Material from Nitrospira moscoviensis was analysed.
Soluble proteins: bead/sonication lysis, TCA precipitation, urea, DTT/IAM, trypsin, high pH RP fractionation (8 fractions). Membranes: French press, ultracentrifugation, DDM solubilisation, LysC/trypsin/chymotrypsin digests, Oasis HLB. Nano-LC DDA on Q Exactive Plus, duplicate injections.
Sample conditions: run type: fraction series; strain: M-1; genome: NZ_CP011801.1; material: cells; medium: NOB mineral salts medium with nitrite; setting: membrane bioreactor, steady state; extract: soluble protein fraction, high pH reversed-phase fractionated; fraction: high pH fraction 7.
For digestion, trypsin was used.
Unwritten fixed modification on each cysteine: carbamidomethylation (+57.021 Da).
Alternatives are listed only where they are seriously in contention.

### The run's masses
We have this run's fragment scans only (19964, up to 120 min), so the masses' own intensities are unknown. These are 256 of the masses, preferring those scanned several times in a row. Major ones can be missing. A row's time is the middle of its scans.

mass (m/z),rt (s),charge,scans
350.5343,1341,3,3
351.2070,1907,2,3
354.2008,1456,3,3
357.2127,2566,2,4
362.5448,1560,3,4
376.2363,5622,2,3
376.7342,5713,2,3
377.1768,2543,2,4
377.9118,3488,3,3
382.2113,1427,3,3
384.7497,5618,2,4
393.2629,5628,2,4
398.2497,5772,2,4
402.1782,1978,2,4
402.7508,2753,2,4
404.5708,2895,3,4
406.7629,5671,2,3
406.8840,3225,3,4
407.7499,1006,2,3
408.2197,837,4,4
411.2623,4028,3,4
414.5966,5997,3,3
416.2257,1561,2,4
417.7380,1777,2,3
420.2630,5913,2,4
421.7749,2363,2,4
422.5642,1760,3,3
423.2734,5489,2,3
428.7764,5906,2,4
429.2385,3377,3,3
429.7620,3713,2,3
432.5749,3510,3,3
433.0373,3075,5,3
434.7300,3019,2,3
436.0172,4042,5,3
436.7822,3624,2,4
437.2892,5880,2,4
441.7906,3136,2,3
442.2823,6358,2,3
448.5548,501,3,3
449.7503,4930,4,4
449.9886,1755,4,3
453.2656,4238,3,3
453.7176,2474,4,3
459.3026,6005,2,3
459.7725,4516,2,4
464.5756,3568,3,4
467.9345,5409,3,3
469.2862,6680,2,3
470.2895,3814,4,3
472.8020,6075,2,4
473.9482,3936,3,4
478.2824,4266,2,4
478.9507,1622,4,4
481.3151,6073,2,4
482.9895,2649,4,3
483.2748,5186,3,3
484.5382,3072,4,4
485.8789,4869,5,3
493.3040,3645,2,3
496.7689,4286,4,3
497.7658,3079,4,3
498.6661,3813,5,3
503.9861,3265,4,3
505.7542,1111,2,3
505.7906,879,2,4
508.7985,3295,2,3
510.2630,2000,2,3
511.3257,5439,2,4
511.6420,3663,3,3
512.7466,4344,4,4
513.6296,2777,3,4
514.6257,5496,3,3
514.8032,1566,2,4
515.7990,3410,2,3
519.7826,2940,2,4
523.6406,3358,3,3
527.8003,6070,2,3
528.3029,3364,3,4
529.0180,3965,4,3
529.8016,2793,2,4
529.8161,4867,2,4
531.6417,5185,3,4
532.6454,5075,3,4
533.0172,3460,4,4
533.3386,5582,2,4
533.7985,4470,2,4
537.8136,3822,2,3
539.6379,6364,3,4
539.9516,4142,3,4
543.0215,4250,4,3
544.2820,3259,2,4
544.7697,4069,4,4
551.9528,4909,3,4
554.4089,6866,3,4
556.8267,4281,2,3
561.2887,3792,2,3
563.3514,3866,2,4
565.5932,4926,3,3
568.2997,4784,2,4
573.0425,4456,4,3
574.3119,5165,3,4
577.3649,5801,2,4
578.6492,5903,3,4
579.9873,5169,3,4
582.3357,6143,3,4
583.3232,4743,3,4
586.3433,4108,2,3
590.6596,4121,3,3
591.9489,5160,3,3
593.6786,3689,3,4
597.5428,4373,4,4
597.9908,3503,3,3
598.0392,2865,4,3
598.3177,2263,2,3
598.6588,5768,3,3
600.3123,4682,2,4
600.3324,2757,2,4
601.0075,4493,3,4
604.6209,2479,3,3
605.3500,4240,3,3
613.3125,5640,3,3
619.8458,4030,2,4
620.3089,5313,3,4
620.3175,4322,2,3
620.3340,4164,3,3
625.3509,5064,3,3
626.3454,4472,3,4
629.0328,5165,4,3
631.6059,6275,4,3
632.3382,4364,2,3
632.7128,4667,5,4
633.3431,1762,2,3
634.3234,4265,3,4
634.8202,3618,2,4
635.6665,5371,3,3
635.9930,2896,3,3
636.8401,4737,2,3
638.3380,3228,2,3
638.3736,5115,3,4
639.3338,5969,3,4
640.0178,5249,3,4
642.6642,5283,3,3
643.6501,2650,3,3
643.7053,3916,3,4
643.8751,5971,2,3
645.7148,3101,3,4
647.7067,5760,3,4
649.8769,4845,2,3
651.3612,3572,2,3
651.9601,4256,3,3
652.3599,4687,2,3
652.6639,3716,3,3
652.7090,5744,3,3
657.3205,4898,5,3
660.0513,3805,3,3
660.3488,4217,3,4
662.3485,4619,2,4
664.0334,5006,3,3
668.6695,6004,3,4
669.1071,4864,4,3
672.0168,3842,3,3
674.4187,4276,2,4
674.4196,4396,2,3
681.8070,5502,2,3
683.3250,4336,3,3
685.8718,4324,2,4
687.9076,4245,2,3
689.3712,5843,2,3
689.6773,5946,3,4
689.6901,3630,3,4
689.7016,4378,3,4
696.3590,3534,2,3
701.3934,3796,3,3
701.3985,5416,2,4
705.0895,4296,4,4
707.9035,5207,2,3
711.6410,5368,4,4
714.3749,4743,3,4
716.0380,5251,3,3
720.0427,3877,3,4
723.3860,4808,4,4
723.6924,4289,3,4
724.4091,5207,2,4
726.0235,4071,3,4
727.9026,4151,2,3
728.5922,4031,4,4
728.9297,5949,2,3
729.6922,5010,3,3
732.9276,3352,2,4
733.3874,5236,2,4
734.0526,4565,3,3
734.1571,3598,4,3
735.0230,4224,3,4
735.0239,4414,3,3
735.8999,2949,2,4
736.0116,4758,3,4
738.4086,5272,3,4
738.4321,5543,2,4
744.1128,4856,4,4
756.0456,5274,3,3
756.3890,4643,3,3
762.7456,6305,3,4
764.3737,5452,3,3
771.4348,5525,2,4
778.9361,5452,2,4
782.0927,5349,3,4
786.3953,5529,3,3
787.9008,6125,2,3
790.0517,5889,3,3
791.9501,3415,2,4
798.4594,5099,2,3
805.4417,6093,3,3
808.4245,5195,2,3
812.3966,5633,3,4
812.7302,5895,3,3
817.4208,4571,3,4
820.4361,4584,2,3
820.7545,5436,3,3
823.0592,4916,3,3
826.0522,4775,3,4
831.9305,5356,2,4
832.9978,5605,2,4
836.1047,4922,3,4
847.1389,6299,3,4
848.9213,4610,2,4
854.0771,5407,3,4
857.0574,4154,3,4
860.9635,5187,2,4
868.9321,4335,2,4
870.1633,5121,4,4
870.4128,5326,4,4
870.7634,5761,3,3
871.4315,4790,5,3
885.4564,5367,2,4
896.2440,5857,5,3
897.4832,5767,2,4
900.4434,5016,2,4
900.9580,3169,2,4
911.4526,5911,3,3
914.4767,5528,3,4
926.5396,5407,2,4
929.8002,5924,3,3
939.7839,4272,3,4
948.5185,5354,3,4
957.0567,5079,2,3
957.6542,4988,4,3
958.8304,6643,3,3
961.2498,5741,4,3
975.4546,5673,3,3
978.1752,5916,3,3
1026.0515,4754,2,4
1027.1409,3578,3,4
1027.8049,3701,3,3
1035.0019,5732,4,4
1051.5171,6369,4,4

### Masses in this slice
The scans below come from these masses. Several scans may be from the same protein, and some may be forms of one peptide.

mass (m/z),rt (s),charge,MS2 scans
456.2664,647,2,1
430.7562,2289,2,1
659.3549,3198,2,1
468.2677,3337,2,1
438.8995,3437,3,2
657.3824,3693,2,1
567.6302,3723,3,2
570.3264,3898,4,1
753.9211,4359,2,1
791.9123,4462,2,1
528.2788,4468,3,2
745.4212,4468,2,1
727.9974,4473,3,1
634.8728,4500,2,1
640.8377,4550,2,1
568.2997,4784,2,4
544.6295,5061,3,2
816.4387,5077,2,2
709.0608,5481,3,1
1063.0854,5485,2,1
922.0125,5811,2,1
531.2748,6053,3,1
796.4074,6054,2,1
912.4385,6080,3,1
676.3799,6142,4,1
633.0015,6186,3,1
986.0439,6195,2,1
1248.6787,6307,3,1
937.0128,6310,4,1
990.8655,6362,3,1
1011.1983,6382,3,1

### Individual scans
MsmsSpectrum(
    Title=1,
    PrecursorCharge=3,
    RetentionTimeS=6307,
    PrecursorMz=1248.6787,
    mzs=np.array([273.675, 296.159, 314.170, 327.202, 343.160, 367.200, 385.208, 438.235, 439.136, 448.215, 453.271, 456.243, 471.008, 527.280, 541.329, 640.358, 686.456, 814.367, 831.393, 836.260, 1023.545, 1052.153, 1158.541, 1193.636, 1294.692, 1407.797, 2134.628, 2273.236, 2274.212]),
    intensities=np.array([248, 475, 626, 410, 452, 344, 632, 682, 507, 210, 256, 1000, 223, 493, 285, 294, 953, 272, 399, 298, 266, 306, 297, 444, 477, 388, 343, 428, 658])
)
Peptide call: EIAAAIAPTNYLNQPVTVLEQVLTGTYADGLGAIKK with an M+1 precursor
Assignment confidence: 85%
Source protein: Putative nitrate ABC transporter, nitrate binding protein NrtA (NITMOv2_1271, A0A0K2GA00)
Ion assignments:
| m/z | ion |
|---|---|
| 686.456 | y7 |
| 1193.636 | y12 |
| 1294.692 | y13 |
| 1407.797 | y14 |
| 2273.236 | y22 |
| 314.170 | b3 |
| 385.208 | b4 |
| 456.243 | b5 |
| 640.358 | b7 |
| 296.159 | b3-H2O |
| 367.200 | b4-H2O |
| 438.235 | b5-H2O |
| 327.202 | internal IAAA |
| 343.160 | internal DGLG |

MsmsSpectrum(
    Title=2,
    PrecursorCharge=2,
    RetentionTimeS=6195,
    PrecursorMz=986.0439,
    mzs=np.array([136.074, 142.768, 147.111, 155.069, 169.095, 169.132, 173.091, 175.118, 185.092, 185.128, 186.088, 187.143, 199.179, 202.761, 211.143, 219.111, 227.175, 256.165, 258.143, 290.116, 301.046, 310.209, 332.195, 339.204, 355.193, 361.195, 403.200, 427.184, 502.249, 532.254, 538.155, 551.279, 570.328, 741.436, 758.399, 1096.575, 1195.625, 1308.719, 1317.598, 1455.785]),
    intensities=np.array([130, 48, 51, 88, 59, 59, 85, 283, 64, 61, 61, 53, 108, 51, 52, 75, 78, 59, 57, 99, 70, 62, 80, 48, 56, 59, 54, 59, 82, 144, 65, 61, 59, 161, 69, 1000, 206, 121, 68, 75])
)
Peptide call: LISMAFLVPEEAPLVWR
Assignment confidence: 90%
Source protein: Iron-sulfur cluster carrier protein (mrp, A0A0K2GD16)
Ion assignments:
| m/z | ion |
|---|---|
| 175.118 | y1 |
| 361.195 | y2 |
| 741.436 | y6 |
| 1096.575 | y9 |
| 1195.625 | y10 |
| 1308.719 | y11 |
| 1455.785 | y12 |
| 227.175 | b2 |
| 199.179 | a2 |
| 169.095 | internal AP |
| 211.143 | internal PL |
| 219.111 | internal AF |
| 290.116 | internal SMA |
| 310.209 | internal LVP |
| 332.195 | internal AFL |
| 403.200 | internal ISMA |

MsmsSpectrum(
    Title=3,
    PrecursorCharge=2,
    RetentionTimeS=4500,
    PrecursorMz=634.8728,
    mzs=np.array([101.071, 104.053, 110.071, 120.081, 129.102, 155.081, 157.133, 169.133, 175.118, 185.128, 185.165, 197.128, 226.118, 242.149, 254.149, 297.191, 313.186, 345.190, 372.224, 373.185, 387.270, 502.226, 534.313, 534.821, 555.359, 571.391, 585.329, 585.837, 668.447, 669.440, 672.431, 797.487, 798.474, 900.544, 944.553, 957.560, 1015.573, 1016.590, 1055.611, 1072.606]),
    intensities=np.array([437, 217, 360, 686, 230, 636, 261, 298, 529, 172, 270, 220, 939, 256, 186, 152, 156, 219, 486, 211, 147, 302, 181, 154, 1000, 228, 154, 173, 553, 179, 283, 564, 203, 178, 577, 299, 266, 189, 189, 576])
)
Peptide call: VPGAFEIPLVAR
Assignment confidence: 90%
Source protein: 6,7-dimethyl-8-ribityllumazine synthase (ribE, A0A0K2G9T0)
Ion assignments:
| m/z | ion |
|---|---|
| 175.118 | y1 |
| 555.359 | y5 |
| 668.447 | y6 |
| 797.487 | y7 |
| 944.553 | y8 |
| 1015.573 | y9 |
| 1072.606 | y10 |
| 585.329 | y11²⁺ |
| 197.128 | b2 |
| 254.149 | b3 |
| 169.133 | a2 |
| 155.081 | internal PG |
| 226.118 | internal PGA |
| 373.185 | internal PGAF |
| 502.226 | internal PGAFE |
| 120.081 | immonium F |
Likely co-fragmented peptide: LAQGDLTALLVR/2 at m/z 635.38, with b2 185.128, b3 313.186, y3 387.270, y5 571.391, y8 900.544

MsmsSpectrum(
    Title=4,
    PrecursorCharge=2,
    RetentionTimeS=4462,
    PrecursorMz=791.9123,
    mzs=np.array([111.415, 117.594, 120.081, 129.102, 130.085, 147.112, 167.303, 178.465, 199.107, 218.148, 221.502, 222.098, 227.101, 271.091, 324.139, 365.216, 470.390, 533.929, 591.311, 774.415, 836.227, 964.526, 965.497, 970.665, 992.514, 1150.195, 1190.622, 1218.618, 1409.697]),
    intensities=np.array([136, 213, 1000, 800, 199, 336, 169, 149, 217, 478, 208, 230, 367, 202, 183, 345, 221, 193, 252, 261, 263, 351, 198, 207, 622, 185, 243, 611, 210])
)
Peptide call: LLDRFEAFPEFAK
Assignment confidence: 90%
Source protein: Glutamate--tRNA ligase (gltX, A0A0K2GIC9)
Ion assignments:
| m/z | ion |
|---|---|
| 147.112 | y1 |
| 218.148 | y2 |
| 365.216 | y3 |
| 591.311 | y5 |
| 774.415 | b6 |
| 992.514 | b8 |
| 1218.618 | b10 |
| 129.102 | y1-H2O |
| 130.085 | y1-NH3 |
| 964.526 | a8 |
| 1190.622 | a10 |
| 199.107 | internal PE-CO |
| 227.101 | internal PE |
| 120.081 | immonium F |

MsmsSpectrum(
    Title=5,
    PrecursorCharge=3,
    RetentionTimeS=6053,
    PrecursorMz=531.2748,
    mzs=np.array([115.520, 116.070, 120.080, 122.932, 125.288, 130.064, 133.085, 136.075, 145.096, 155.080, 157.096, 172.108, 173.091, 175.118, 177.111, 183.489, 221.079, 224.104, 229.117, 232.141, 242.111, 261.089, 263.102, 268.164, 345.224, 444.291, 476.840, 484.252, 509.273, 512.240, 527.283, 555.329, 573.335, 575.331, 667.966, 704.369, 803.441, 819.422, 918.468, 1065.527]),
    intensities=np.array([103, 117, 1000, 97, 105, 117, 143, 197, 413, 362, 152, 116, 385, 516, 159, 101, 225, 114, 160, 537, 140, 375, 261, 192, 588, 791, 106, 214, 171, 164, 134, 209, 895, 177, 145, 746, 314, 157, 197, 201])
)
Peptide call: TASPGLFDVMEVLGR
Assignment confidence: 99%
Source protein: Glutamate--tRNA ligase (gltX, A0A0K2GIC9)
Ion assignments:
| m/z | ion |
|---|---|
| 175.118 | y1 |
| 232.141 | y2 |
| 345.224 | y3 |
| 444.291 | y4 |
| 573.335 | y5 |
| 704.369 | y6 |
| 803.441 | y7 |
| 918.468 | y8 |
| 1065.527 | y9 |
| 173.091 | b2 |
| 527.283 | b6 |
| 555.329 | y5-H2O |
| 155.080 | b2-H2O |
| 242.111 | b3-H2O |
| 509.273 | b6-H2O |
| 145.096 | a2 |
| 229.117 | internal EV |
| 261.089 | internal ME |
| 263.102 | internal FD |
| 268.164 | internal PGL |
| 120.080 | immonium F |

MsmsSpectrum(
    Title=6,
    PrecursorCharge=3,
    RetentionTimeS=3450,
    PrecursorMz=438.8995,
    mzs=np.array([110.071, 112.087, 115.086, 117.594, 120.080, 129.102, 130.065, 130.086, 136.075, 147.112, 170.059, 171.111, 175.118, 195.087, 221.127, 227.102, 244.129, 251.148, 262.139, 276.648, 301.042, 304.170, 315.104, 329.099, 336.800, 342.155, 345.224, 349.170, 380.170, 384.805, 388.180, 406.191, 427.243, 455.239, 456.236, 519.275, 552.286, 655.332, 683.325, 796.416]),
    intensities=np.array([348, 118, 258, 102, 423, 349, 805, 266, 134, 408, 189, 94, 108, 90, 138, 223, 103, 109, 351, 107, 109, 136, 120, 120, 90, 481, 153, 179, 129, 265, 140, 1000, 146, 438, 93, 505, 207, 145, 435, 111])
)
Peptide call: FGHLPMILGSDK
Assignment confidence: 99%
Source protein: Glutamate--tRNA ligase (gltX, A0A0K2GIC9)
Ion assignments:
| m/z | ion |
|---|---|
| 147.112 | y1 |
| 262.139 | y2 |
| 349.170 | y3 |
| 406.191 | y4 |
| 519.275 | y5 |
| 342.155 | b3 |
| 455.239 | b4 |
| 552.286 | b5 |
| 276.648 | b5²⁺ |
| 683.325 | b6 |
| 796.416 | b7 |
| 129.102 | y1-H2O |
| 130.086 | y1-NH3 |
| 244.129 | y2-H2O |
| 388.180 | y4-H2O |
| 195.087 | y4-NH3²⁺ |
| 427.243 | a4 |
| 655.332 | a6 |
| 171.111 | internal LG |
| 251.148 | internal HL |
| 110.071 | immonium H |
| 120.080 | immonium F |

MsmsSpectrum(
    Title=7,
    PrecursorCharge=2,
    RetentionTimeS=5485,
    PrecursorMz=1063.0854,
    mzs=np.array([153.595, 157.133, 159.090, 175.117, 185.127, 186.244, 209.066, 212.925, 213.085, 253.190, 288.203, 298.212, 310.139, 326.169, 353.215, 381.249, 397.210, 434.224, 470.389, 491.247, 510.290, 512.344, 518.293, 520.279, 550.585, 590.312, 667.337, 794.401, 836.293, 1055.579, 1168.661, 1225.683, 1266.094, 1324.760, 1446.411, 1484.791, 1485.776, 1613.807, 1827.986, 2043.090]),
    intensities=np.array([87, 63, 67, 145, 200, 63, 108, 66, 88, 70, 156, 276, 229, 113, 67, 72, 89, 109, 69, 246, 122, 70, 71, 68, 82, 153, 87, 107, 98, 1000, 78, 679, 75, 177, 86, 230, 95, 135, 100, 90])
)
Peptide call: LAILTECVGLPVNQVTELR
Assignment confidence: 99%
Source protein: Multifunctional fusion protein (rplJL, A0A0K2G9H7)
Ion assignments:
| m/z | ion |
|---|---|
| 175.117 | y1 |
| 288.203 | y2 |
| 518.293 | y4 |
| 1055.579 | y9 |
| 1168.661 | y10 |
| 1225.683 | y11 |
| 1324.760 | y12 |
| 1484.791 | y13 |
| 1613.807 | y14 |
| 1827.986 | y16 |
| 185.127 | b2 |
| 298.212 | b3 |
| 512.344 | b5 |
| 157.133 | a2 |

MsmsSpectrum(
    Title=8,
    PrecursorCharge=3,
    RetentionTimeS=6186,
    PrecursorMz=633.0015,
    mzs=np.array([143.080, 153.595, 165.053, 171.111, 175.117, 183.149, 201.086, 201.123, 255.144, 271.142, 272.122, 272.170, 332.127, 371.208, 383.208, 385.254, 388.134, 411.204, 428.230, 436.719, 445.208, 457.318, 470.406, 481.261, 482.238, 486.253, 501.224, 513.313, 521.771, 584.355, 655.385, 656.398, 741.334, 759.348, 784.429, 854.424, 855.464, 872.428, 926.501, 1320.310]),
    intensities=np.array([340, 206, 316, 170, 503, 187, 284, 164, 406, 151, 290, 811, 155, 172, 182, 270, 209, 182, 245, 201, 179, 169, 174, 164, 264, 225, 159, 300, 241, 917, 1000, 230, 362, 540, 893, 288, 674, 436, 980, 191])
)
Peptide call: QWLAMELVAAEAAQLPR
Assignment confidence: 99%
Source protein: Putative Glycosyl hydrolase, family 13 (NITMOv2_1021, A0A0K2G926)
Ion assignments:
| m/z | ion |
|---|---|
| 175.117 | y1 |
| 272.170 | y2 |
| 385.254 | y3 |
| 513.313 | y4 |
| 584.355 | y5 |
| 655.385 | y6 |
| 784.429 | y7 |
| 855.464 | y8 |
| 926.501 | y9 |
| 428.230 | b3 |
| 759.348 | b6 |
| 872.428 | b7 |
| 255.144 | y2-NH3 |
| 411.204 | b3-NH3 |
| 482.238 | b4-NH3 |
| 741.334 | b6-H2O |
| 854.424 | b7-H2O |
| 143.080 | internal AA |
| 171.111 | internal VA |
| 201.086 | internal AE |
| 272.122 | internal AAE |
| 332.127 | internal AME |
| 371.208 | internal WLA |
| 445.208 | internal LAME |

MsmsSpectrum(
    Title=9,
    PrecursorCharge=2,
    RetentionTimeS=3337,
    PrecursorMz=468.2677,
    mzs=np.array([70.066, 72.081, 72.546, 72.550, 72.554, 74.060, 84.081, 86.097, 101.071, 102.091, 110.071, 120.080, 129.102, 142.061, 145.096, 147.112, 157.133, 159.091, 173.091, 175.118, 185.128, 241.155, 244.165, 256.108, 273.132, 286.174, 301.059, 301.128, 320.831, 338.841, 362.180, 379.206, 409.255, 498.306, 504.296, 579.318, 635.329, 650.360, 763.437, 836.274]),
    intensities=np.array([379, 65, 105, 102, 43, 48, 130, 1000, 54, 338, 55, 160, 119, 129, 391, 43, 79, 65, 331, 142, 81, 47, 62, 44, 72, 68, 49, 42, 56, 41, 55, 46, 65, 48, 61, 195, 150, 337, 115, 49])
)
Peptide call: TAIASIFGR
Assignment confidence: 99%
Source protein: Class I SAM-dependent methyltransferase (NITMOv2_0218, A0A0K2G7R4)
Ion assignments:
| m/z | ion |
|---|---|
| 175.118 | y1 |
| 379.206 | y3 |
| 579.318 | y5 |
| 650.360 | y6 |
| 763.437 | y7 |
| 173.091 | b2 |
| 286.174 | b3 |
| 362.180 | y3-NH3 |
| 74.060 | a1 |
| 145.096 | a2 |
| 157.133 | internal AI-CO |
| 185.128 | internal AI |
| 86.097 | immonium L/I |
| 120.080 | immonium F |

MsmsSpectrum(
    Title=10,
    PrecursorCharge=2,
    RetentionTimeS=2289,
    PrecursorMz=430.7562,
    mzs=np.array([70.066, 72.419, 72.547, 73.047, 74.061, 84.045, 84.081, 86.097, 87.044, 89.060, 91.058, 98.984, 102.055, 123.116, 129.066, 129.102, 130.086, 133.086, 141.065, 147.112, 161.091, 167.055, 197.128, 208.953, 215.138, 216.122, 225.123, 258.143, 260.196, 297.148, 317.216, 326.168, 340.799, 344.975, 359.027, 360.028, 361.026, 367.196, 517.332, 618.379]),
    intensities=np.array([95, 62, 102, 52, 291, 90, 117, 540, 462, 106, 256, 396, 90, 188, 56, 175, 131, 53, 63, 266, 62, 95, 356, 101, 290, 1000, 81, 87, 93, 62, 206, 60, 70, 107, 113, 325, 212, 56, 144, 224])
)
Peptide call: ELTSLGLK
Assignment confidence: 99%
Source protein: Multifunctional fusion protein (rplJL, A0A0K2G9H7)
Ion assignments:
| m/z | ion |
|---|---|
| 147.112 | y1 |
| 260.196 | y2 |
| 317.216 | y3 |
| 517.332 | y5 |
| 618.379 | y6 |
| 129.102 | y1-H2O |
| 130.086 | y1-NH3 |
| 225.123 | b2-H2O |
| 326.168 | b3-H2O |
| 102.055 | a1 |
| 215.138 | a2 |
| 258.143 | internal SLG |
| 74.061 | immonium T |
| 84.045 | immonium E-H2O |
| 84.081 | immonium K-NH3 |
| 86.097 | immonium L/I |

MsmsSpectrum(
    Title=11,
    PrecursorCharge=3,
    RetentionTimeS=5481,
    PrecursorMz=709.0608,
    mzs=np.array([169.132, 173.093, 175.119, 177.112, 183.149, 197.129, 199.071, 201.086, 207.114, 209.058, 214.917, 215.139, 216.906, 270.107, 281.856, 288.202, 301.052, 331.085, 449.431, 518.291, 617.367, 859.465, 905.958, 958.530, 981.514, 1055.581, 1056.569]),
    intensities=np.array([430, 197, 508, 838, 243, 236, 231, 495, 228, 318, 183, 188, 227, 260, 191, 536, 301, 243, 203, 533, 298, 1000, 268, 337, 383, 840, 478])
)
The same neutral mass as scan 7, at another charge and at about the same time. Recurring here: scan 7's y1, y2, y4 and y9.
Peptide call: LAILTECVGLPVNQVTELR
Assignment confidence: 90%
Source protein: Multifunctional fusion protein (rplJL, A0A0K2G9H7)
Ion assignments:
| m/z | ion |
|---|---|
| 175.119 | y1 |
| 288.202 | y2 |
| 518.291 | y4 |
| 617.367 | y5 |
| 859.465 | y7 |
| 958.530 | y8 |
| 1055.581 | y9 |
| 169.132 | internal PV-CO |
| 197.129 | internal PV |
| 215.139 | internal LT |

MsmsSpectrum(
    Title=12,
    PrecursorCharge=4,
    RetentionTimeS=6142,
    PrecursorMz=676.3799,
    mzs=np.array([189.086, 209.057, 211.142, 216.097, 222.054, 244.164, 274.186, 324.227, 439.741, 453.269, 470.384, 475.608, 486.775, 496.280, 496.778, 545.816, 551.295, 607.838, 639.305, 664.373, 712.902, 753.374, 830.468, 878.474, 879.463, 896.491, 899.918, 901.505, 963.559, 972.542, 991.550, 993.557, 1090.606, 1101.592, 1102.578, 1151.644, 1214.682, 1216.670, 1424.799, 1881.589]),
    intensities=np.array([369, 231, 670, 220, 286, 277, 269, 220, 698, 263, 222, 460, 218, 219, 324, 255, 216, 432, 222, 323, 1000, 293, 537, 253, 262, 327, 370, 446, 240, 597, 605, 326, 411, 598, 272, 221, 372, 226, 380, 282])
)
Peptide call: TSPPDRVIEALVPLLEAAGLKEEVR
Assignment confidence: 90%
Source protein: Glutamate--tRNA ligase (gltX, A0A0K2GIC9)
Ion assignments:
| m/z | ion |
|---|---|
| 274.186 | y2 |
| 830.468 | y7 |
| 901.505 | y8 |
| 972.542 | y9 |
| 486.775 | y9²⁺ |
| 1101.592 | y10 |
| 551.295 | y10²⁺ |
| 607.838 | y11²⁺ |
| 664.373 | y12²⁺ |
| 1424.799 | y13 |
| 712.902 | y13²⁺ |
| 475.608 | y13³⁺ |
| 189.086 | b2 |
| 1151.644 | y21-H2O²⁺ |
| 211.142 | internal PL |
| 324.227 | internal PLL |
| 453.269 | internal PLLE |

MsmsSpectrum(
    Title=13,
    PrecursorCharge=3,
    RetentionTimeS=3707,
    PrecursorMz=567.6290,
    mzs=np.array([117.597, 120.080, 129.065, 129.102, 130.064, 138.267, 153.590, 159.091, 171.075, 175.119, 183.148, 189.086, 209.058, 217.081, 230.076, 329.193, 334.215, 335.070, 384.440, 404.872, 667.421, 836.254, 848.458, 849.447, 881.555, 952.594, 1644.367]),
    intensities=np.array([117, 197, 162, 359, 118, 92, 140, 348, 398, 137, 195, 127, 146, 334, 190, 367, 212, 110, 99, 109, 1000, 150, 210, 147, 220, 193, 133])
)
Peptide call: TDGGMWTATIPLKPGR
Assignment confidence: 90%
Source protein: Putative Glycosyl hydrolase, family 13 (NITMOv2_1021, A0A0K2G926)
Ion assignments:
| m/z | ion |
|---|---|
| 175.119 | y1 |
| 329.193 | y3 |
| 667.421 | y6 |
| 334.215 | y6²⁺ |
| 881.555 | y8 |
| 952.594 | y9 |
| 217.081 | b2 |
| 189.086 | a2 |
| 230.076 | internal DGG |
| 159.091 | immonium W |

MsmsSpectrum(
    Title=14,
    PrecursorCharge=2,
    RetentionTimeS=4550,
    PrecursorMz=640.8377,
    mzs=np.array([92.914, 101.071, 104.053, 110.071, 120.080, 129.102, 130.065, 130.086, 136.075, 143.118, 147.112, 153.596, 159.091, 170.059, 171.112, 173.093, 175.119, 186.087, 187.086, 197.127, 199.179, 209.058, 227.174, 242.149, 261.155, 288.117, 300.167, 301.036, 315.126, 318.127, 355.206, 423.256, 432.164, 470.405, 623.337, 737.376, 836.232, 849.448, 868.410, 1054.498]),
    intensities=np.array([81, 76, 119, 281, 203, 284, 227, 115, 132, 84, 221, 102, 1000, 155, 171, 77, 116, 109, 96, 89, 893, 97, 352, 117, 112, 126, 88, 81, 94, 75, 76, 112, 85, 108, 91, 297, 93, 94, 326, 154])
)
Peptide call: LLWMNAEYIK
Assignment confidence: 99%
Source protein: Glutamate--tRNA ligase (gltX, A0A0K2GIC9)
Ion assignments:
| m/z | ion |
|---|---|
| 147.112 | y1 |
| 423.256 | y3 |
| 623.337 | y5 |
| 737.376 | y6 |
| 868.410 | y7 |
| 1054.498 | y8 |
| 227.174 | b2 |
| 129.102 | y1-H2O |
| 130.086 | y1-NH3 |
| 199.179 | a2 |
| 186.087 | internal NA |
| 300.167 | internal LW |
| 315.126 | internal NAE |
| 318.127 | internal WM |
| 432.164 | internal WMN |
| 104.053 | immonium M |
| 136.075 | immonium Y |
| 159.091 | immonium W |

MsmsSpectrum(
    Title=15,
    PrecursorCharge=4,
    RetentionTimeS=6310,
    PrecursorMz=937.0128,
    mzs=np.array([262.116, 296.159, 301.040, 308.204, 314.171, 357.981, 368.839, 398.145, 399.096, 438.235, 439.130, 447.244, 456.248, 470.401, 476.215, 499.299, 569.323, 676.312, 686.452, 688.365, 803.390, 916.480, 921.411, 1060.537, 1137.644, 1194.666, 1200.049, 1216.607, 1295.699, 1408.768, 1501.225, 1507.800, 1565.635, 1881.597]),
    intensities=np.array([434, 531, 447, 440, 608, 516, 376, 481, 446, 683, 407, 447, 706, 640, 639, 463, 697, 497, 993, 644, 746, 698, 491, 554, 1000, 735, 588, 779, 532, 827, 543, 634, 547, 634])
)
Peptide call: EIAAAIAPTNYLNQPVTVLEQVLTGTYADGLGAIKK with an M+2 precursor
Assignment confidence: 55%
Source protein: Putative nitrate ABC transporter, nitrate binding protein NrtA (NITMOv2_1271, A0A0K2GA00), if the peptide is right
Ion assignments:
| m/z | ion |
|---|---|
| 686.452 | y7 |
| 314.171 | b3 |
| 456.248 | b5 |
| 569.323 | b6 |
| 296.159 | b3-H2O |
| 438.235 | b5-H2O |
| 476.215 | internal PTNY |

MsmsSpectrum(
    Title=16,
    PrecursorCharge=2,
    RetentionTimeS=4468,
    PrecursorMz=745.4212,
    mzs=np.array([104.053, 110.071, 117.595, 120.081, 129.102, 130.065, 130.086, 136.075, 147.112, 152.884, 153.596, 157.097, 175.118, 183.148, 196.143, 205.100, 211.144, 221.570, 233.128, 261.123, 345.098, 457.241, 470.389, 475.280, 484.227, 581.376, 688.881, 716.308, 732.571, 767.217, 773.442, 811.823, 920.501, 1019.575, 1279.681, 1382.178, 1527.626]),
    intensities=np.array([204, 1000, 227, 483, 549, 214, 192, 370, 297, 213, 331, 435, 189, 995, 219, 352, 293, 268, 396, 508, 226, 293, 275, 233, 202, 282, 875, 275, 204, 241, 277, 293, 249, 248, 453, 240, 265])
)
Peptide call: LPPYVFAQVQSLK
Assignment confidence: 99%
Source protein: Putative aminotransferase, PLP-dependent (yfdZ, A0A0K2GIQ6)
Ion assignments:
| m/z | ion |
|---|---|
| 147.112 | y1 |
| 475.280 | y4 |
| 773.442 | y7 |
| 920.501 | y8 |
| 1019.575 | y9 |
| 1279.681 | y11 |
| 688.881 | y12²⁺ |
| 211.144 | b2 |
| 129.102 | y1-H2O |
| 130.086 | y1-NH3 |
| 183.148 | a2 |
| 457.241 | internal PPYV |
| 120.081 | immonium F |
| 136.075 | immonium Y |

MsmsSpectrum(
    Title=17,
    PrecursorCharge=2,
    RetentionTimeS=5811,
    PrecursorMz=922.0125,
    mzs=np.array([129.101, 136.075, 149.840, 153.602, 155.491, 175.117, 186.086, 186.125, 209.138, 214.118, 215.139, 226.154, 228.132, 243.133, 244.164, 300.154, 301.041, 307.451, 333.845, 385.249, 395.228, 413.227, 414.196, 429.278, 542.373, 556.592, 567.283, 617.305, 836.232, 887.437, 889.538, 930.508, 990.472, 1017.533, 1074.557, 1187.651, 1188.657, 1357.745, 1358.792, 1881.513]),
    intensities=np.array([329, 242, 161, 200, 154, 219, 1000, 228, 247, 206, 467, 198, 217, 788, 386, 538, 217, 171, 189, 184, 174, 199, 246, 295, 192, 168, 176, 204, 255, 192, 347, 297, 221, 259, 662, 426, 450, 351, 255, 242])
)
Peptide call: ANIDVAEQLLAYLGKPK
Assignment confidence: 90%
Source protein: dTDP-glucose 4,6-dehydratase (rmlB, A0A0K2GGY4)
Ion assignments:
| m/z | ion |
|---|---|
| 244.164 | y2 |
| 429.278 | y4 |
| 889.538 | y8 |
| 186.086 | b2 |
| 414.196 | b4 |
| 129.101 | y1-H2O |
| 226.154 | y2-H2O |
| 300.154 | internal VAE |
| 136.075 | immonium Y |
Likely co-fragmented peptide: EILEGLLGSSILGFHTR/2 at m/z 921.51, with y1 175.117, b2 243.133, y8 930.508, y9 1017.533, y10 1074.557, y11 1187.651, y13 1357.745

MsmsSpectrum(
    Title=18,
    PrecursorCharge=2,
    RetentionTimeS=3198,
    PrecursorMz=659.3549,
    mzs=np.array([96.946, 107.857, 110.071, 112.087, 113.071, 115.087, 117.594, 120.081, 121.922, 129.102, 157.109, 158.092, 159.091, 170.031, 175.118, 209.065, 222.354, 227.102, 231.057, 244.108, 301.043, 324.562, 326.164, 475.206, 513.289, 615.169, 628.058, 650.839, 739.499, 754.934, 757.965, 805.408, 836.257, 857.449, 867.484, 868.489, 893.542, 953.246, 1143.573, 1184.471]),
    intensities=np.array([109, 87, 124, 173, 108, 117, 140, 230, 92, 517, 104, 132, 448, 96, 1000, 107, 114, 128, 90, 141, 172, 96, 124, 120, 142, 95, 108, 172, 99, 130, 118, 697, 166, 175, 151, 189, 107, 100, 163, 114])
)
Peptide call: LGWRPAVSFER
Assignment confidence: 90%
Source protein: dTDP-glucose 4,6-dehydratase (rmlB, A0A0K2GGY4)
Ion assignments:
| m/z | ion |
|---|---|
| 175.118 | y1 |
| 805.408 | y7 |
| 513.289 | b4 |
| 867.484 | b8 |
| 1143.573 | b10 |
| 157.109 | y1-H2O |
| 158.092 | y1-NH3 |
| 650.839 | parent-NH3²⁺ |
| 244.108 | internal GW |
| 112.087 | immonium R-NH3 |
| 120.081 | immonium F |
| 159.091 | immonium W |

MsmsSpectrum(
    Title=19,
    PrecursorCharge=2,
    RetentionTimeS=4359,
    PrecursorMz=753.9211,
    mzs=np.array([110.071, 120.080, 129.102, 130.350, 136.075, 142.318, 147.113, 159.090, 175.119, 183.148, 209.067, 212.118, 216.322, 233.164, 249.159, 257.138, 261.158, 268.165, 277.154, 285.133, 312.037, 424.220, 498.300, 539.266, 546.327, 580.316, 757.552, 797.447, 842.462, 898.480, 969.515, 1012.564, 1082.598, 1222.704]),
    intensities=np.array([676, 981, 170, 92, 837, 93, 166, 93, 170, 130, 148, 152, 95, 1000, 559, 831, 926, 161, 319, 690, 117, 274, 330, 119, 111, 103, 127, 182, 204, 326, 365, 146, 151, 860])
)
Peptide call: FLYLATLADHTIK with an M+1 precursor
Assignment confidence: 90%
Source protein: Gamma-glutamylcyclotransferase (NITMOv2_1740, A0A0K2GB37)
Ion assignments:
| m/z | ion |
|---|---|
| 147.113 | y1 |
| 498.300 | y4 |
| 797.447 | y7 |
| 261.158 | b2 |
| 424.220 | b3 |
| 129.102 | y1-H2O |
| 233.164 | a2 |
| 249.159 | internal LY-CO |
| 277.154 | internal LY |
| 110.071 | immonium H |
| 120.080 | immonium F |
| 136.075 | immonium Y |

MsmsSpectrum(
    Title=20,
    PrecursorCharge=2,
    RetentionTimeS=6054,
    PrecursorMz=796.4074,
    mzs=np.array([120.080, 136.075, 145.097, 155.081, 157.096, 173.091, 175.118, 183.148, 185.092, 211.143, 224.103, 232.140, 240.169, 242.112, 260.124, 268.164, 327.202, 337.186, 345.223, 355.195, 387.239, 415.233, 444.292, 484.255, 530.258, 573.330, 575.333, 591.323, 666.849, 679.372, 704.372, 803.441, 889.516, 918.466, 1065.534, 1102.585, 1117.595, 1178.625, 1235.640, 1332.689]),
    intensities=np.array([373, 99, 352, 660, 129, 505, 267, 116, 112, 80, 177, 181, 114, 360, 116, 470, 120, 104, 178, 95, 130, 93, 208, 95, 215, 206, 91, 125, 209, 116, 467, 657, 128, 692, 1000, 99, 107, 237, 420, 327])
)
The same neutral mass as scan 5, in a different charge state and at about the same time. Shared peaks include scan 5's y2, y3, y4, y5, y6, y7, y8 and y9.
Peptide call: TASPGLFDVMEVLGR
Assignment confidence: 99%
Source protein: Glutamate--tRNA ligase (gltX, A0A0K2GIC9)
Ion assignments:
| m/z | ion |
|---|---|
| 175.118 | y1 |
| 232.140 | y2 |
| 345.223 | y3 |
| 444.292 | y4 |
| 573.330 | y5 |
| 704.372 | y6 |
| 803.441 | y7 |
| 918.466 | y8 |
| 1065.534 | y9 |
| 1178.625 | y10 |
| 1235.640 | y11 |
| 1332.689 | y12 |
| 666.849 | y12²⁺ |
| 173.091 | b2 |
| 260.124 | b3 |
| 155.081 | b2-H2O |
| 242.112 | b3-H2O |
| 145.097 | a2 |
| 157.096 | internal SP-CO |
| 185.092 | internal SP |
| 268.164 | internal PGL |
| 355.195 | internal SPGL |
| 415.233 | internal PGLF |
| 530.258 | internal PGLFD |
| 120.080 | immonium F |

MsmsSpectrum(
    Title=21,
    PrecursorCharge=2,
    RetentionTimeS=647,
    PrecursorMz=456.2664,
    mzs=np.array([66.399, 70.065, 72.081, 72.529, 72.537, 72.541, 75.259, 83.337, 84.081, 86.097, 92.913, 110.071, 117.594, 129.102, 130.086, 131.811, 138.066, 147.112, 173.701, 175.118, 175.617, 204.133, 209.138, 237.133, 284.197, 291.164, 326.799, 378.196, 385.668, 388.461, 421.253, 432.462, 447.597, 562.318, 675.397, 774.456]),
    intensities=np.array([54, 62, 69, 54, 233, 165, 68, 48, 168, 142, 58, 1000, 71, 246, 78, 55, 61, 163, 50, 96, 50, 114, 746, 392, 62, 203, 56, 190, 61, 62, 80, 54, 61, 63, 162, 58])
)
Peptide call: HVIAISSGK
Assignment confidence: 99%
Source protein: Iron-sulfur cluster carrier protein (mrp, A0A0K2GD16)
Ion assignments:
| m/z | ion |
|---|---|
| 147.112 | y1 |
| 204.133 | y2 |
| 291.164 | y3 |
| 378.196 | y4 |
| 562.318 | y6 |
| 675.397 | y7 |
| 237.133 | b2 |
| 421.253 | b4 |
| 129.102 | y1-H2O |
| 130.086 | y1-NH3 |
| 209.138 | a2 |
| 284.197 | internal VIA |
| 72.081 | immonium V |
| 84.081 | immonium K-NH3 |
| 86.097 | immonium L/I |
| 110.071 | immonium H |

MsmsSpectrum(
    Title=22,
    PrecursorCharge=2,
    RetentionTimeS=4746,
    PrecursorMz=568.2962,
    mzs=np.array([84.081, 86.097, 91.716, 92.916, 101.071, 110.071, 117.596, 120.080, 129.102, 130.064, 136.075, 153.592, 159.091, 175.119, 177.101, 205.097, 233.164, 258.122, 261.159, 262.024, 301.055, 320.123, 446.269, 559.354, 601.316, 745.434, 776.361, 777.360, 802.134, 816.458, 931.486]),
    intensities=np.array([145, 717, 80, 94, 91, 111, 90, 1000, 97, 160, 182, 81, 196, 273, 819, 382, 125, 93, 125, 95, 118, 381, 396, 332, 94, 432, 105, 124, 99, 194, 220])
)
Peptide call: GFDAWITGIR
Assignment confidence: 99%
Source protein: Adenosine 5'-phosphosulfate reductase (cysH, A0A0K2G739)
Ion assignments:
| m/z | ion |
|---|---|
| 175.119 | y1 |
| 446.269 | y4 |
| 559.354 | y5 |
| 745.434 | y6 |
| 816.458 | y7 |
| 931.486 | y8 |
| 205.097 | b2 |
| 320.123 | b3 |
| 177.101 | a2 |
| 258.122 | internal AW |
| 86.097 | immonium L/I |
| 120.080 | immonium F |
| 159.091 | immonium W |

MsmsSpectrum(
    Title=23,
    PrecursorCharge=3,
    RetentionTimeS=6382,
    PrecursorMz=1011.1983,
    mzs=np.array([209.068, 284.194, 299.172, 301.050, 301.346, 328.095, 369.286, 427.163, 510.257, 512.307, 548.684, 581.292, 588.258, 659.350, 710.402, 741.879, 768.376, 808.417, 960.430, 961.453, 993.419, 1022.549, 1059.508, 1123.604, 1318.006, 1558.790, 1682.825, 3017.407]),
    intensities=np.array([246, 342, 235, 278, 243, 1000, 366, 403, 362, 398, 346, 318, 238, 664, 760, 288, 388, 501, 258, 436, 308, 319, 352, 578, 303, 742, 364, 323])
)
Peptide call: LIGLDPTPGTTEADTAELLTTLVQAYEAK
Assignment confidence: 90%
Source protein: Putative transcription regulator with HTH domain (NITMOv2_4357, A0A0K2GIE3)
Ion assignments:
| m/z | ion |
|---|---|
| 510.257 | y4 |
| 581.292 | y5 |
| 808.417 | y7 |
| 1022.549 | y9 |
| 1123.604 | y10 |
| 284.194 | b3 |
| 512.307 | b5 |
| 710.402 | b7 |
| 1682.825 | b17 |
| 299.172 | internal VQA |

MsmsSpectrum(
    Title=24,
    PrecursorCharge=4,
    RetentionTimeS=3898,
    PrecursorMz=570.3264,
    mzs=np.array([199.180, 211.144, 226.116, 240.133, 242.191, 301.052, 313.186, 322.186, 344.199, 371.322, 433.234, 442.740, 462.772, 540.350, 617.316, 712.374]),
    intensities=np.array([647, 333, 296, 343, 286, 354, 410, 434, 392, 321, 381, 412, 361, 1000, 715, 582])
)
Peptide call: ALHYGLGIPASVLLQKPSASQK
Assignment confidence: 60%
Source protein: Putative transcription regulator with HTH domain (NITMOv2_4357, A0A0K2GIE3), if the peptide is right
Ion assignments:
| m/z | ion |
|---|---|
| 433.234 | y4 |
| 617.316 | y6 |
| 322.186 | b3 |
| 712.374 | b7 |
| 344.199 | y3-H2O |
| 313.186 | internal KPS |

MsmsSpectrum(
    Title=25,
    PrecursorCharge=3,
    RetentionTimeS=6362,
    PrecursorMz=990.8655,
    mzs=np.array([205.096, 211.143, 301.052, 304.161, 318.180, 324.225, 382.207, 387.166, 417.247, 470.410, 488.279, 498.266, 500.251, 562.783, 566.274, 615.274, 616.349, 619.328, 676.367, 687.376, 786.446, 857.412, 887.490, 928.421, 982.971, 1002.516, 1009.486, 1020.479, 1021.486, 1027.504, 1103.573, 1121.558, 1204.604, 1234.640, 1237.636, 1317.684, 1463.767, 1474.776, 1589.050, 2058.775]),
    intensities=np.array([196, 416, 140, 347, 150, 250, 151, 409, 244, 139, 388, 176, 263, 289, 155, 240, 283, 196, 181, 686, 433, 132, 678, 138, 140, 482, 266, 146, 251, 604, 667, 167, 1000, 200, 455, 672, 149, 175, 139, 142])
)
Peptide call: GIGQAALDSDVPIIFGVLTTDTVAQAIER
Assignment confidence: 99%
Source protein: 6,7-dimethyl-8-ribityllumazine synthase (ribE, A0A0K2G9T0)
Ion assignments:
| m/z | ion |
|---|---|
| 304.161 | y2 |
| 417.247 | y3 |
| 488.279 | y4 |
| 616.349 | y5 |
| 687.376 | y6 |
| 786.446 | y7 |
| 887.490 | y8 |
| 1002.516 | y9 |
| 1103.573 | y10 |
| 1204.604 | y11 |
| 1317.684 | y12 |
| 498.266 | b6 |
| 928.421 | b10 |
| 1027.504 | b11 |
| 1237.636 | b13 |
| 1009.486 | b11-H2O |
| 205.096 | internal FG |
| 211.143 | internal PI |
| 318.180 | internal IFG |
| 324.225 | internal PII |

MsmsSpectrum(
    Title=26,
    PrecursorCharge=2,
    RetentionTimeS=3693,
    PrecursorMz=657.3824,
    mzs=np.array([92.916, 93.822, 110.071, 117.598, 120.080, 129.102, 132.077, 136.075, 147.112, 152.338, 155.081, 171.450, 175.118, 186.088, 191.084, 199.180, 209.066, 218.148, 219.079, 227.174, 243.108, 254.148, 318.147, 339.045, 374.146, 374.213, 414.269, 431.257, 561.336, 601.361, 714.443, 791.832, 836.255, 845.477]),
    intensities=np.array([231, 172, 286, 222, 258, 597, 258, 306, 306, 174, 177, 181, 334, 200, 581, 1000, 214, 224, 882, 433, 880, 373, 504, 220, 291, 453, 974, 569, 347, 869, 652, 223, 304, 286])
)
Peptide call: ILNQMIGLGQVK
Assignment confidence: 99%
Source protein: Putative transcription regulator with HTH domain (NITMOv2_4357, A0A0K2GIE3)
Ion assignments:
| m/z | ion |
|---|---|
| 147.112 | y1 |
| 431.257 | y4 |
| 601.361 | y6 |
| 714.443 | y7 |
| 845.477 | y8 |
| 227.174 | b2 |
| 129.102 | y1-H2O |
| 199.180 | a2 |
| 374.146 | internal NQM |

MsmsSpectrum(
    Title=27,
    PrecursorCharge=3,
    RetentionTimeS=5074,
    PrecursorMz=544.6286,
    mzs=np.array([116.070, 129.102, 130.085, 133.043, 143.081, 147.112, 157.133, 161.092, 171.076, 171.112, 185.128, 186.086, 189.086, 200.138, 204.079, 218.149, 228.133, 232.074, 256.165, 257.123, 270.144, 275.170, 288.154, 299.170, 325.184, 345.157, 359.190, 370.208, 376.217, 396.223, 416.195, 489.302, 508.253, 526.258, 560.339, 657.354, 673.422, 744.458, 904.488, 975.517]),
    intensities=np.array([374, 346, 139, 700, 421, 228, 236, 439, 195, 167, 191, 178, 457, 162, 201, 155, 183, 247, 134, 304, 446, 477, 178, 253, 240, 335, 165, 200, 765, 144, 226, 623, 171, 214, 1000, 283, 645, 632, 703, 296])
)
Peptide call: STVAANLACALALTGAK
Assignment confidence: 99%
Source protein: Iron-sulfur cluster carrier protein (mrp, A0A0K2GD16)
Ion assignments:
| m/z | ion |
|---|---|
| 147.112 | y1 |
| 218.149 | y2 |
| 275.170 | y3 |
| 376.217 | y4 |
| 489.302 | y5 |
| 560.339 | y6 |
| 673.422 | y7 |
| 744.458 | y8 |
| 904.488 | y9 |
| 975.517 | y10 |
| 189.086 | b2 |
| 288.154 | b3 |
| 359.190 | b4 |
| 657.354 | b7 |
| 129.102 | y1-H2O |
| 130.085 | y1-NH3 |
| 200.138 | y2-H2O |
| 171.076 | b2-H2O |
| 270.144 | b3-H2O |
| 526.258 | b6-H2O |
| 161.092 | a2 |
| 143.081 | internal AA |
| 157.133 | internal LA-CO |
| 171.112 | internal VA |
| 185.128 | internal LA |
| 186.086 | internal AN |
| 204.079 | internal AC-CO |
| 228.133 | internal NL |
| 232.074 | internal AC |
| 256.165 | internal ALA |
| 257.123 | internal AAN |
| 299.170 | internal ANL |
| 345.157 | internal LAC |
| 370.208 | internal AANL |
| 416.195 | internal LACA |
| 133.043 | immonium C(cam) |

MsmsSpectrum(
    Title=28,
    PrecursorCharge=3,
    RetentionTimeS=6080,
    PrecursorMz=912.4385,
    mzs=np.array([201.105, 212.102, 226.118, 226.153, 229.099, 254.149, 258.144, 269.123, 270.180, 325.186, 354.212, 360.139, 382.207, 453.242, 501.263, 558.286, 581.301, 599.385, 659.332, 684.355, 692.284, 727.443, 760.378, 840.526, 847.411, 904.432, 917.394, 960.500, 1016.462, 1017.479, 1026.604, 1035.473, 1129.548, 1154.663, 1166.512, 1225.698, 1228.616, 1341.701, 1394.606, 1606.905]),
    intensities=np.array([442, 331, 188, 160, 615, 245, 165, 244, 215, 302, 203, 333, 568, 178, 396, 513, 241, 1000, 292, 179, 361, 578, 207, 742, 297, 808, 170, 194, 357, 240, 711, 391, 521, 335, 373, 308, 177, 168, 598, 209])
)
Peptide call: VGLLDADLYGPNIPMMMGSTTGPEQK
Assignment confidence: 99%
Source protein: Iron-sulfur cluster carrier protein (mrp, A0A0K2GD16)
Ion assignments:
| m/z | ion |
|---|---|
| 501.263 | y4 |
| 558.286 | y5 |
| 659.332 | y6 |
| 760.378 | y7 |
| 847.411 | y8 |
| 904.432 | y9 |
| 1035.473 | y10 |
| 1166.512 | y11 |
| 1394.606 | y13 |
| 270.180 | b3 |
| 684.355 | b7 |
| 960.500 | b9 |
| 1228.616 | b12 |
| 1341.701 | b13 |
| 258.144 | y2-NH3 |
| 269.123 | internal GPN |
| 325.186 | internal PNI |
| 360.139 | internal PMM |
| 382.207 | internal GPNI |
Likely co-fragmented peptide: DKEGFDPGAVIPGVQAQWIQPLTIR/3 at m/z 912.48, with y5 599.385, b6 692.284, y6 727.443, y7 840.526, b9 917.394, b10 1016.462, y8 1026.604, b11 1129.548, y9 1154.663, y10 1225.698, y14 1606.905

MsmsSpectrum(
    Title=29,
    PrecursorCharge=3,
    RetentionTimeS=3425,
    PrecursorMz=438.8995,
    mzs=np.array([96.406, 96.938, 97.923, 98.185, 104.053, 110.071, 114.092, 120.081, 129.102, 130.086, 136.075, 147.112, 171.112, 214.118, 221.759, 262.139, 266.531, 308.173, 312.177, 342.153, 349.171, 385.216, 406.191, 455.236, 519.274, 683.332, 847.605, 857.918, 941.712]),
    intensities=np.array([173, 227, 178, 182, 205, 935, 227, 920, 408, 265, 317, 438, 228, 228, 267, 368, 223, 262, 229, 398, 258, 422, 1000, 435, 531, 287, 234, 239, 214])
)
Same precursor as scan 6 and at about the same time. Recurring here: scan 6's b3, b4, b6, y1, y2, y3, y4 and y5.
Peptide call: FGHLPMILGSDK
Assignment confidence: 99%
Source protein: Glutamate--tRNA ligase (gltX, A0A0K2GIC9)
Ion assignments:
| m/z | ion |
|---|---|
| 147.112 | y1 |
| 262.139 | y2 |
| 349.171 | y3 |
| 406.191 | y4 |
| 519.274 | y5 |
| 342.153 | b3 |
| 455.236 | b4 |
| 683.332 | b6 |
| 129.102 | y1-H2O |
| 130.086 | y1-NH3 |
| 308.173 | y6-NH3²⁺ |
| 171.112 | internal LG |
| 104.053 | immonium M |
| 110.071 | immonium H |
| 120.081 | immonium F |

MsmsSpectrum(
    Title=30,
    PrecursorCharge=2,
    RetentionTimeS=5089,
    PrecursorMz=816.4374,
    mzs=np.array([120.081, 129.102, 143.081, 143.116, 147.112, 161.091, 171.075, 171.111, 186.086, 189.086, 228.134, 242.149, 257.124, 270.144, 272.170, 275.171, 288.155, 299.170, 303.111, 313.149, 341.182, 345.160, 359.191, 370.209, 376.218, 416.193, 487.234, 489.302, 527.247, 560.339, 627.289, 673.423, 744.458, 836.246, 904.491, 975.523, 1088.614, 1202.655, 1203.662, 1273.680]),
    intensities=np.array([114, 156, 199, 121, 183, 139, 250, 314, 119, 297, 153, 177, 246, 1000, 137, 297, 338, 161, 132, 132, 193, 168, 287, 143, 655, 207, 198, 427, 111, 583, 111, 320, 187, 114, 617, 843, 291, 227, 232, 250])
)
The same neutral mass as scan 27, in a different charge state and at about the same time. The peaks in common include that scan's y3, y4, y5, y6, y7, y8, y9 and y10.
Peptide call: STVAANLACALALTGAK
Assignment confidence: 99%
Source protein: Iron-sulfur cluster carrier protein (mrp, A0A0K2GD16)
Ion assignments:
| m/z | ion |
|---|---|
| 147.112 | y1 |
| 275.171 | y3 |
| 376.218 | y4 |
| 489.302 | y5 |
| 560.339 | y6 |
| 673.423 | y7 |
| 744.458 | y8 |
| 904.491 | y9 |
| 975.523 | y10 |
| 1088.614 | y11 |
| 1202.655 | y12 |
| 1273.680 | y13 |
| 189.086 | b2 |
| 288.155 | b3 |
| 359.191 | b4 |
| 129.102 | y1-H2O |
| 171.075 | b2-H2O |
| 270.144 | b3-H2O |
| 341.182 | b4-H2O |
| 527.247 | b6-NH3 |
| 161.091 | a2 |
| 143.081 | internal AA |
| 143.116 | internal VA-CO |
| 171.111 | internal VA |
| 186.086 | internal AN |
| 228.134 | internal NL |
| 242.149 | internal VAA |
| 257.124 | internal AAN |
| 299.170 | internal ANL |
| 303.111 | internal ACA |
| 345.160 | internal LAC |
| 370.209 | internal AANL |
| 416.193 | internal LACA |
| 1203.662 | y12 M+1 |

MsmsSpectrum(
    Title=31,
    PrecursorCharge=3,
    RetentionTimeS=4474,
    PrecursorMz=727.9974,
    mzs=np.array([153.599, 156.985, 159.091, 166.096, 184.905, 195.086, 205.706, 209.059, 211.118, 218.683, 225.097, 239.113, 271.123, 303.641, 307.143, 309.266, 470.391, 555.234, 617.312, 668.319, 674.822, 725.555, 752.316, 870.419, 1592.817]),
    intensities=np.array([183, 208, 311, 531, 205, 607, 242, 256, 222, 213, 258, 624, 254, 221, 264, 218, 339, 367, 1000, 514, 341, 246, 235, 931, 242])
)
Peptide call: SHAMQLLETGQAYWCVCK
Assignment confidence: 90%
Source protein: Glutamate--tRNA ligase (gltX, A0A0K2GIC9)
Ion assignments:
| m/z | ion |
|---|---|
| 307.143 | y2 |
| 752.316 | y5 |
| 225.097 | b2 |
| 555.234 | b5 |
| 668.319 | b6 |
| 159.091 | immonium W |

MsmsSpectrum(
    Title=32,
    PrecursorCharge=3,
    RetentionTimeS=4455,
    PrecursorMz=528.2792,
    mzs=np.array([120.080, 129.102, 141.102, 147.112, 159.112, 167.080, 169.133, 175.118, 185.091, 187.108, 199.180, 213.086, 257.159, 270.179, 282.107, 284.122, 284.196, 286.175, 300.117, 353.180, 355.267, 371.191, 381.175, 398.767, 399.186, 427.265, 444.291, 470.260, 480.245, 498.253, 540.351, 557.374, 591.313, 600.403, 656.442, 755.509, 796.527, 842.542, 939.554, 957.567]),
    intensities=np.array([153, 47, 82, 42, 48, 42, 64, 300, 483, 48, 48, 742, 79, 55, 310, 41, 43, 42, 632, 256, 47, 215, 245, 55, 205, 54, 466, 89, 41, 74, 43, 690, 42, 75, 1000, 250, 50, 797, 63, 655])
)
Peptide call: LLDRFEAFPEFAK
Assignment confidence: 60%
Source protein: Glutamate--tRNA ligase (gltX, A0A0K2GIC9), if the peptide is right
Ion assignments:
| m/z | ion |
|---|---|
| 147.112 | y1 |
| 591.313 | y5 |
| 129.102 | y1-H2O |
| 199.180 | a2 |
| 120.080 | immonium F |

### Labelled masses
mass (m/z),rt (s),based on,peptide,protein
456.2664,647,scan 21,HVIAISSGK,mrp
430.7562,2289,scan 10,ELTSLGLK,rplJL
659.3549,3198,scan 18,LGWRPAVSFER,rmlB
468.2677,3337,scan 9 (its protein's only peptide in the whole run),TAIASIFGR,Class I SAM-dependent methyltransferase (A0A0K2G7R4) (rests on one peptide)
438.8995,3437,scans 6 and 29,FGHLPMILGSDK,gltX
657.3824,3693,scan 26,ILNQMIGLGQVK,Putative transcription regulator with HTH domain (A0A0K2GIE3)
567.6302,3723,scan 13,TDGGMWTATIPLKPGR,"Putative Glycosyl hydrolase, family 13 (A0A0K2G926)"
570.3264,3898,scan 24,ALHYGLGIPASVLLQKPSASQK (uncertain),"Putative transcription regulator with HTH domain (A0A0K2GIE3), if the peptide is right"
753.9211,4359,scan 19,FLYLATLADHTIK with an M+1 precursor,Gamma-glutamylcyclotransferase (A0A0K2GB37)
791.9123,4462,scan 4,LLDRFEAFPEFAK,gltX
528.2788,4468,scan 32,LLDRFEAFPEFAK (uncertain),"gltX, if the peptide is right"
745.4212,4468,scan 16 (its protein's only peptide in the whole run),LPPYVFAQVQSLK,yfdZ (rests on one peptide)
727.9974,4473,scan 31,SHAMQLLETGQAYWCVCK,gltX
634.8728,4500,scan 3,VPGAFEIPLVAR,ribE
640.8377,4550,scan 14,LLWMNAEYIK,gltX
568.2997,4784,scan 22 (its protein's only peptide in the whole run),GFDAWITGIR,cysH (rests on one peptide)
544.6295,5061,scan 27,STVAANLACALALTGAK,mrp
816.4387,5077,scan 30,STVAANLACALALTGAK,mrp
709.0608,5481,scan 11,LAILTECVGLPVNQVTELR,rplJL
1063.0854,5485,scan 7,LAILTECVGLPVNQVTELR,rplJL
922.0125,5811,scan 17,ANIDVAEQLLAYLGKPK,rmlB
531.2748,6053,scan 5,TASPGLFDVMEVLGR,gltX
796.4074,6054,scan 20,TASPGLFDVMEVLGR,gltX
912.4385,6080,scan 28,VGLLDADLYGPNIPMMMGSTTGPEQK,mrp
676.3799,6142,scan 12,TSPPDRVIEALVPLLEAAGLKEEVR,gltX
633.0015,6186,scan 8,QWLAMELVAAEAAQLPR,"Putative Glycosyl hydrolase, family 13 (A0A0K2G926)"
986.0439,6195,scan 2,LISMAFLVPEEAPLVWR,mrp
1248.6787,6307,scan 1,EIAAAIAPTNYLNQPVTVLEQVLTGTYADGLGAIKK with an M+1 precursor,"Putative nitrate ABC transporter, nitrate binding protein NrtA (A0A0K2GA00)"
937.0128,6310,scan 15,EIAAAIAPTNYLNQPVTVLEQVLTGTYADGLGAIKK with an M+2 precursor (uncertain),"Putative nitrate ABC transporter, nitrate binding protein NrtA (A0A0K2GA00), if the peptide is right"
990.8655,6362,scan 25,GIGQAALDSDVPIIFGVLTTDTVAQAIER,ribE
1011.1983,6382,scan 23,LIGLDPTPGTTEADTAELLTTLVQAYEAK,Putative transcription regulator with HTH domain (A0A0K2GIE3)

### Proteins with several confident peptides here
- Scans 2, 21, 27, 28 and 30: 4 peptides of Iron-sulfur cluster carrier protein (mrp, A0A0K2GD16). These scans cover residues 24-32, 38-80 and 94-110 of its 290 residues.
- Scans 3 and 25: 2 peptides of 6,7-dimethyl-8-ribityllumazine synthase (ribE, A0A0K2G9T0). These scans cover residues 53-64 and 99-127 of its 178 residues.
- Scans 4, 5, 6, 12, 14, 20, 29 and 31: 6 peptides of Glutamate--tRNA ligase (gltX, A0A0K2GIC9). These scans cover residues 85-102, 224-235, 303-337, 395-407 and 440-454 of its 471 residues. Scan 32 may belong here too.
- Scans 7, 10 and 11: 2 peptides of Multifunctional fusion protein (rplJL, A0A0K2G9H7). These scans cover residues 22-40 and 266-273 of its 312 residues.
- Scans 8 and 13: 2 peptides of Putative Glycosyl hydrolase, family 13 (NITMOv2_1021, A0A0K2G926). These scans cover residues 37-53 and 174-189 of its 226 residues.
- Scans 17 and 18: 2 peptides of dTDP-glucose 4,6-dehydratase (rmlB, A0A0K2GGY4). These scans cover residues 245-261 and 287-297 of its 341 residues.
- Scans 23 and 26: 2 peptides of Putative transcription regulator with HTH domain (NITMOv2_4357, A0A0K2GIE3). These scans cover residues 34-62 and 393-404 of its 413 residues. Scan 24 may belong here too.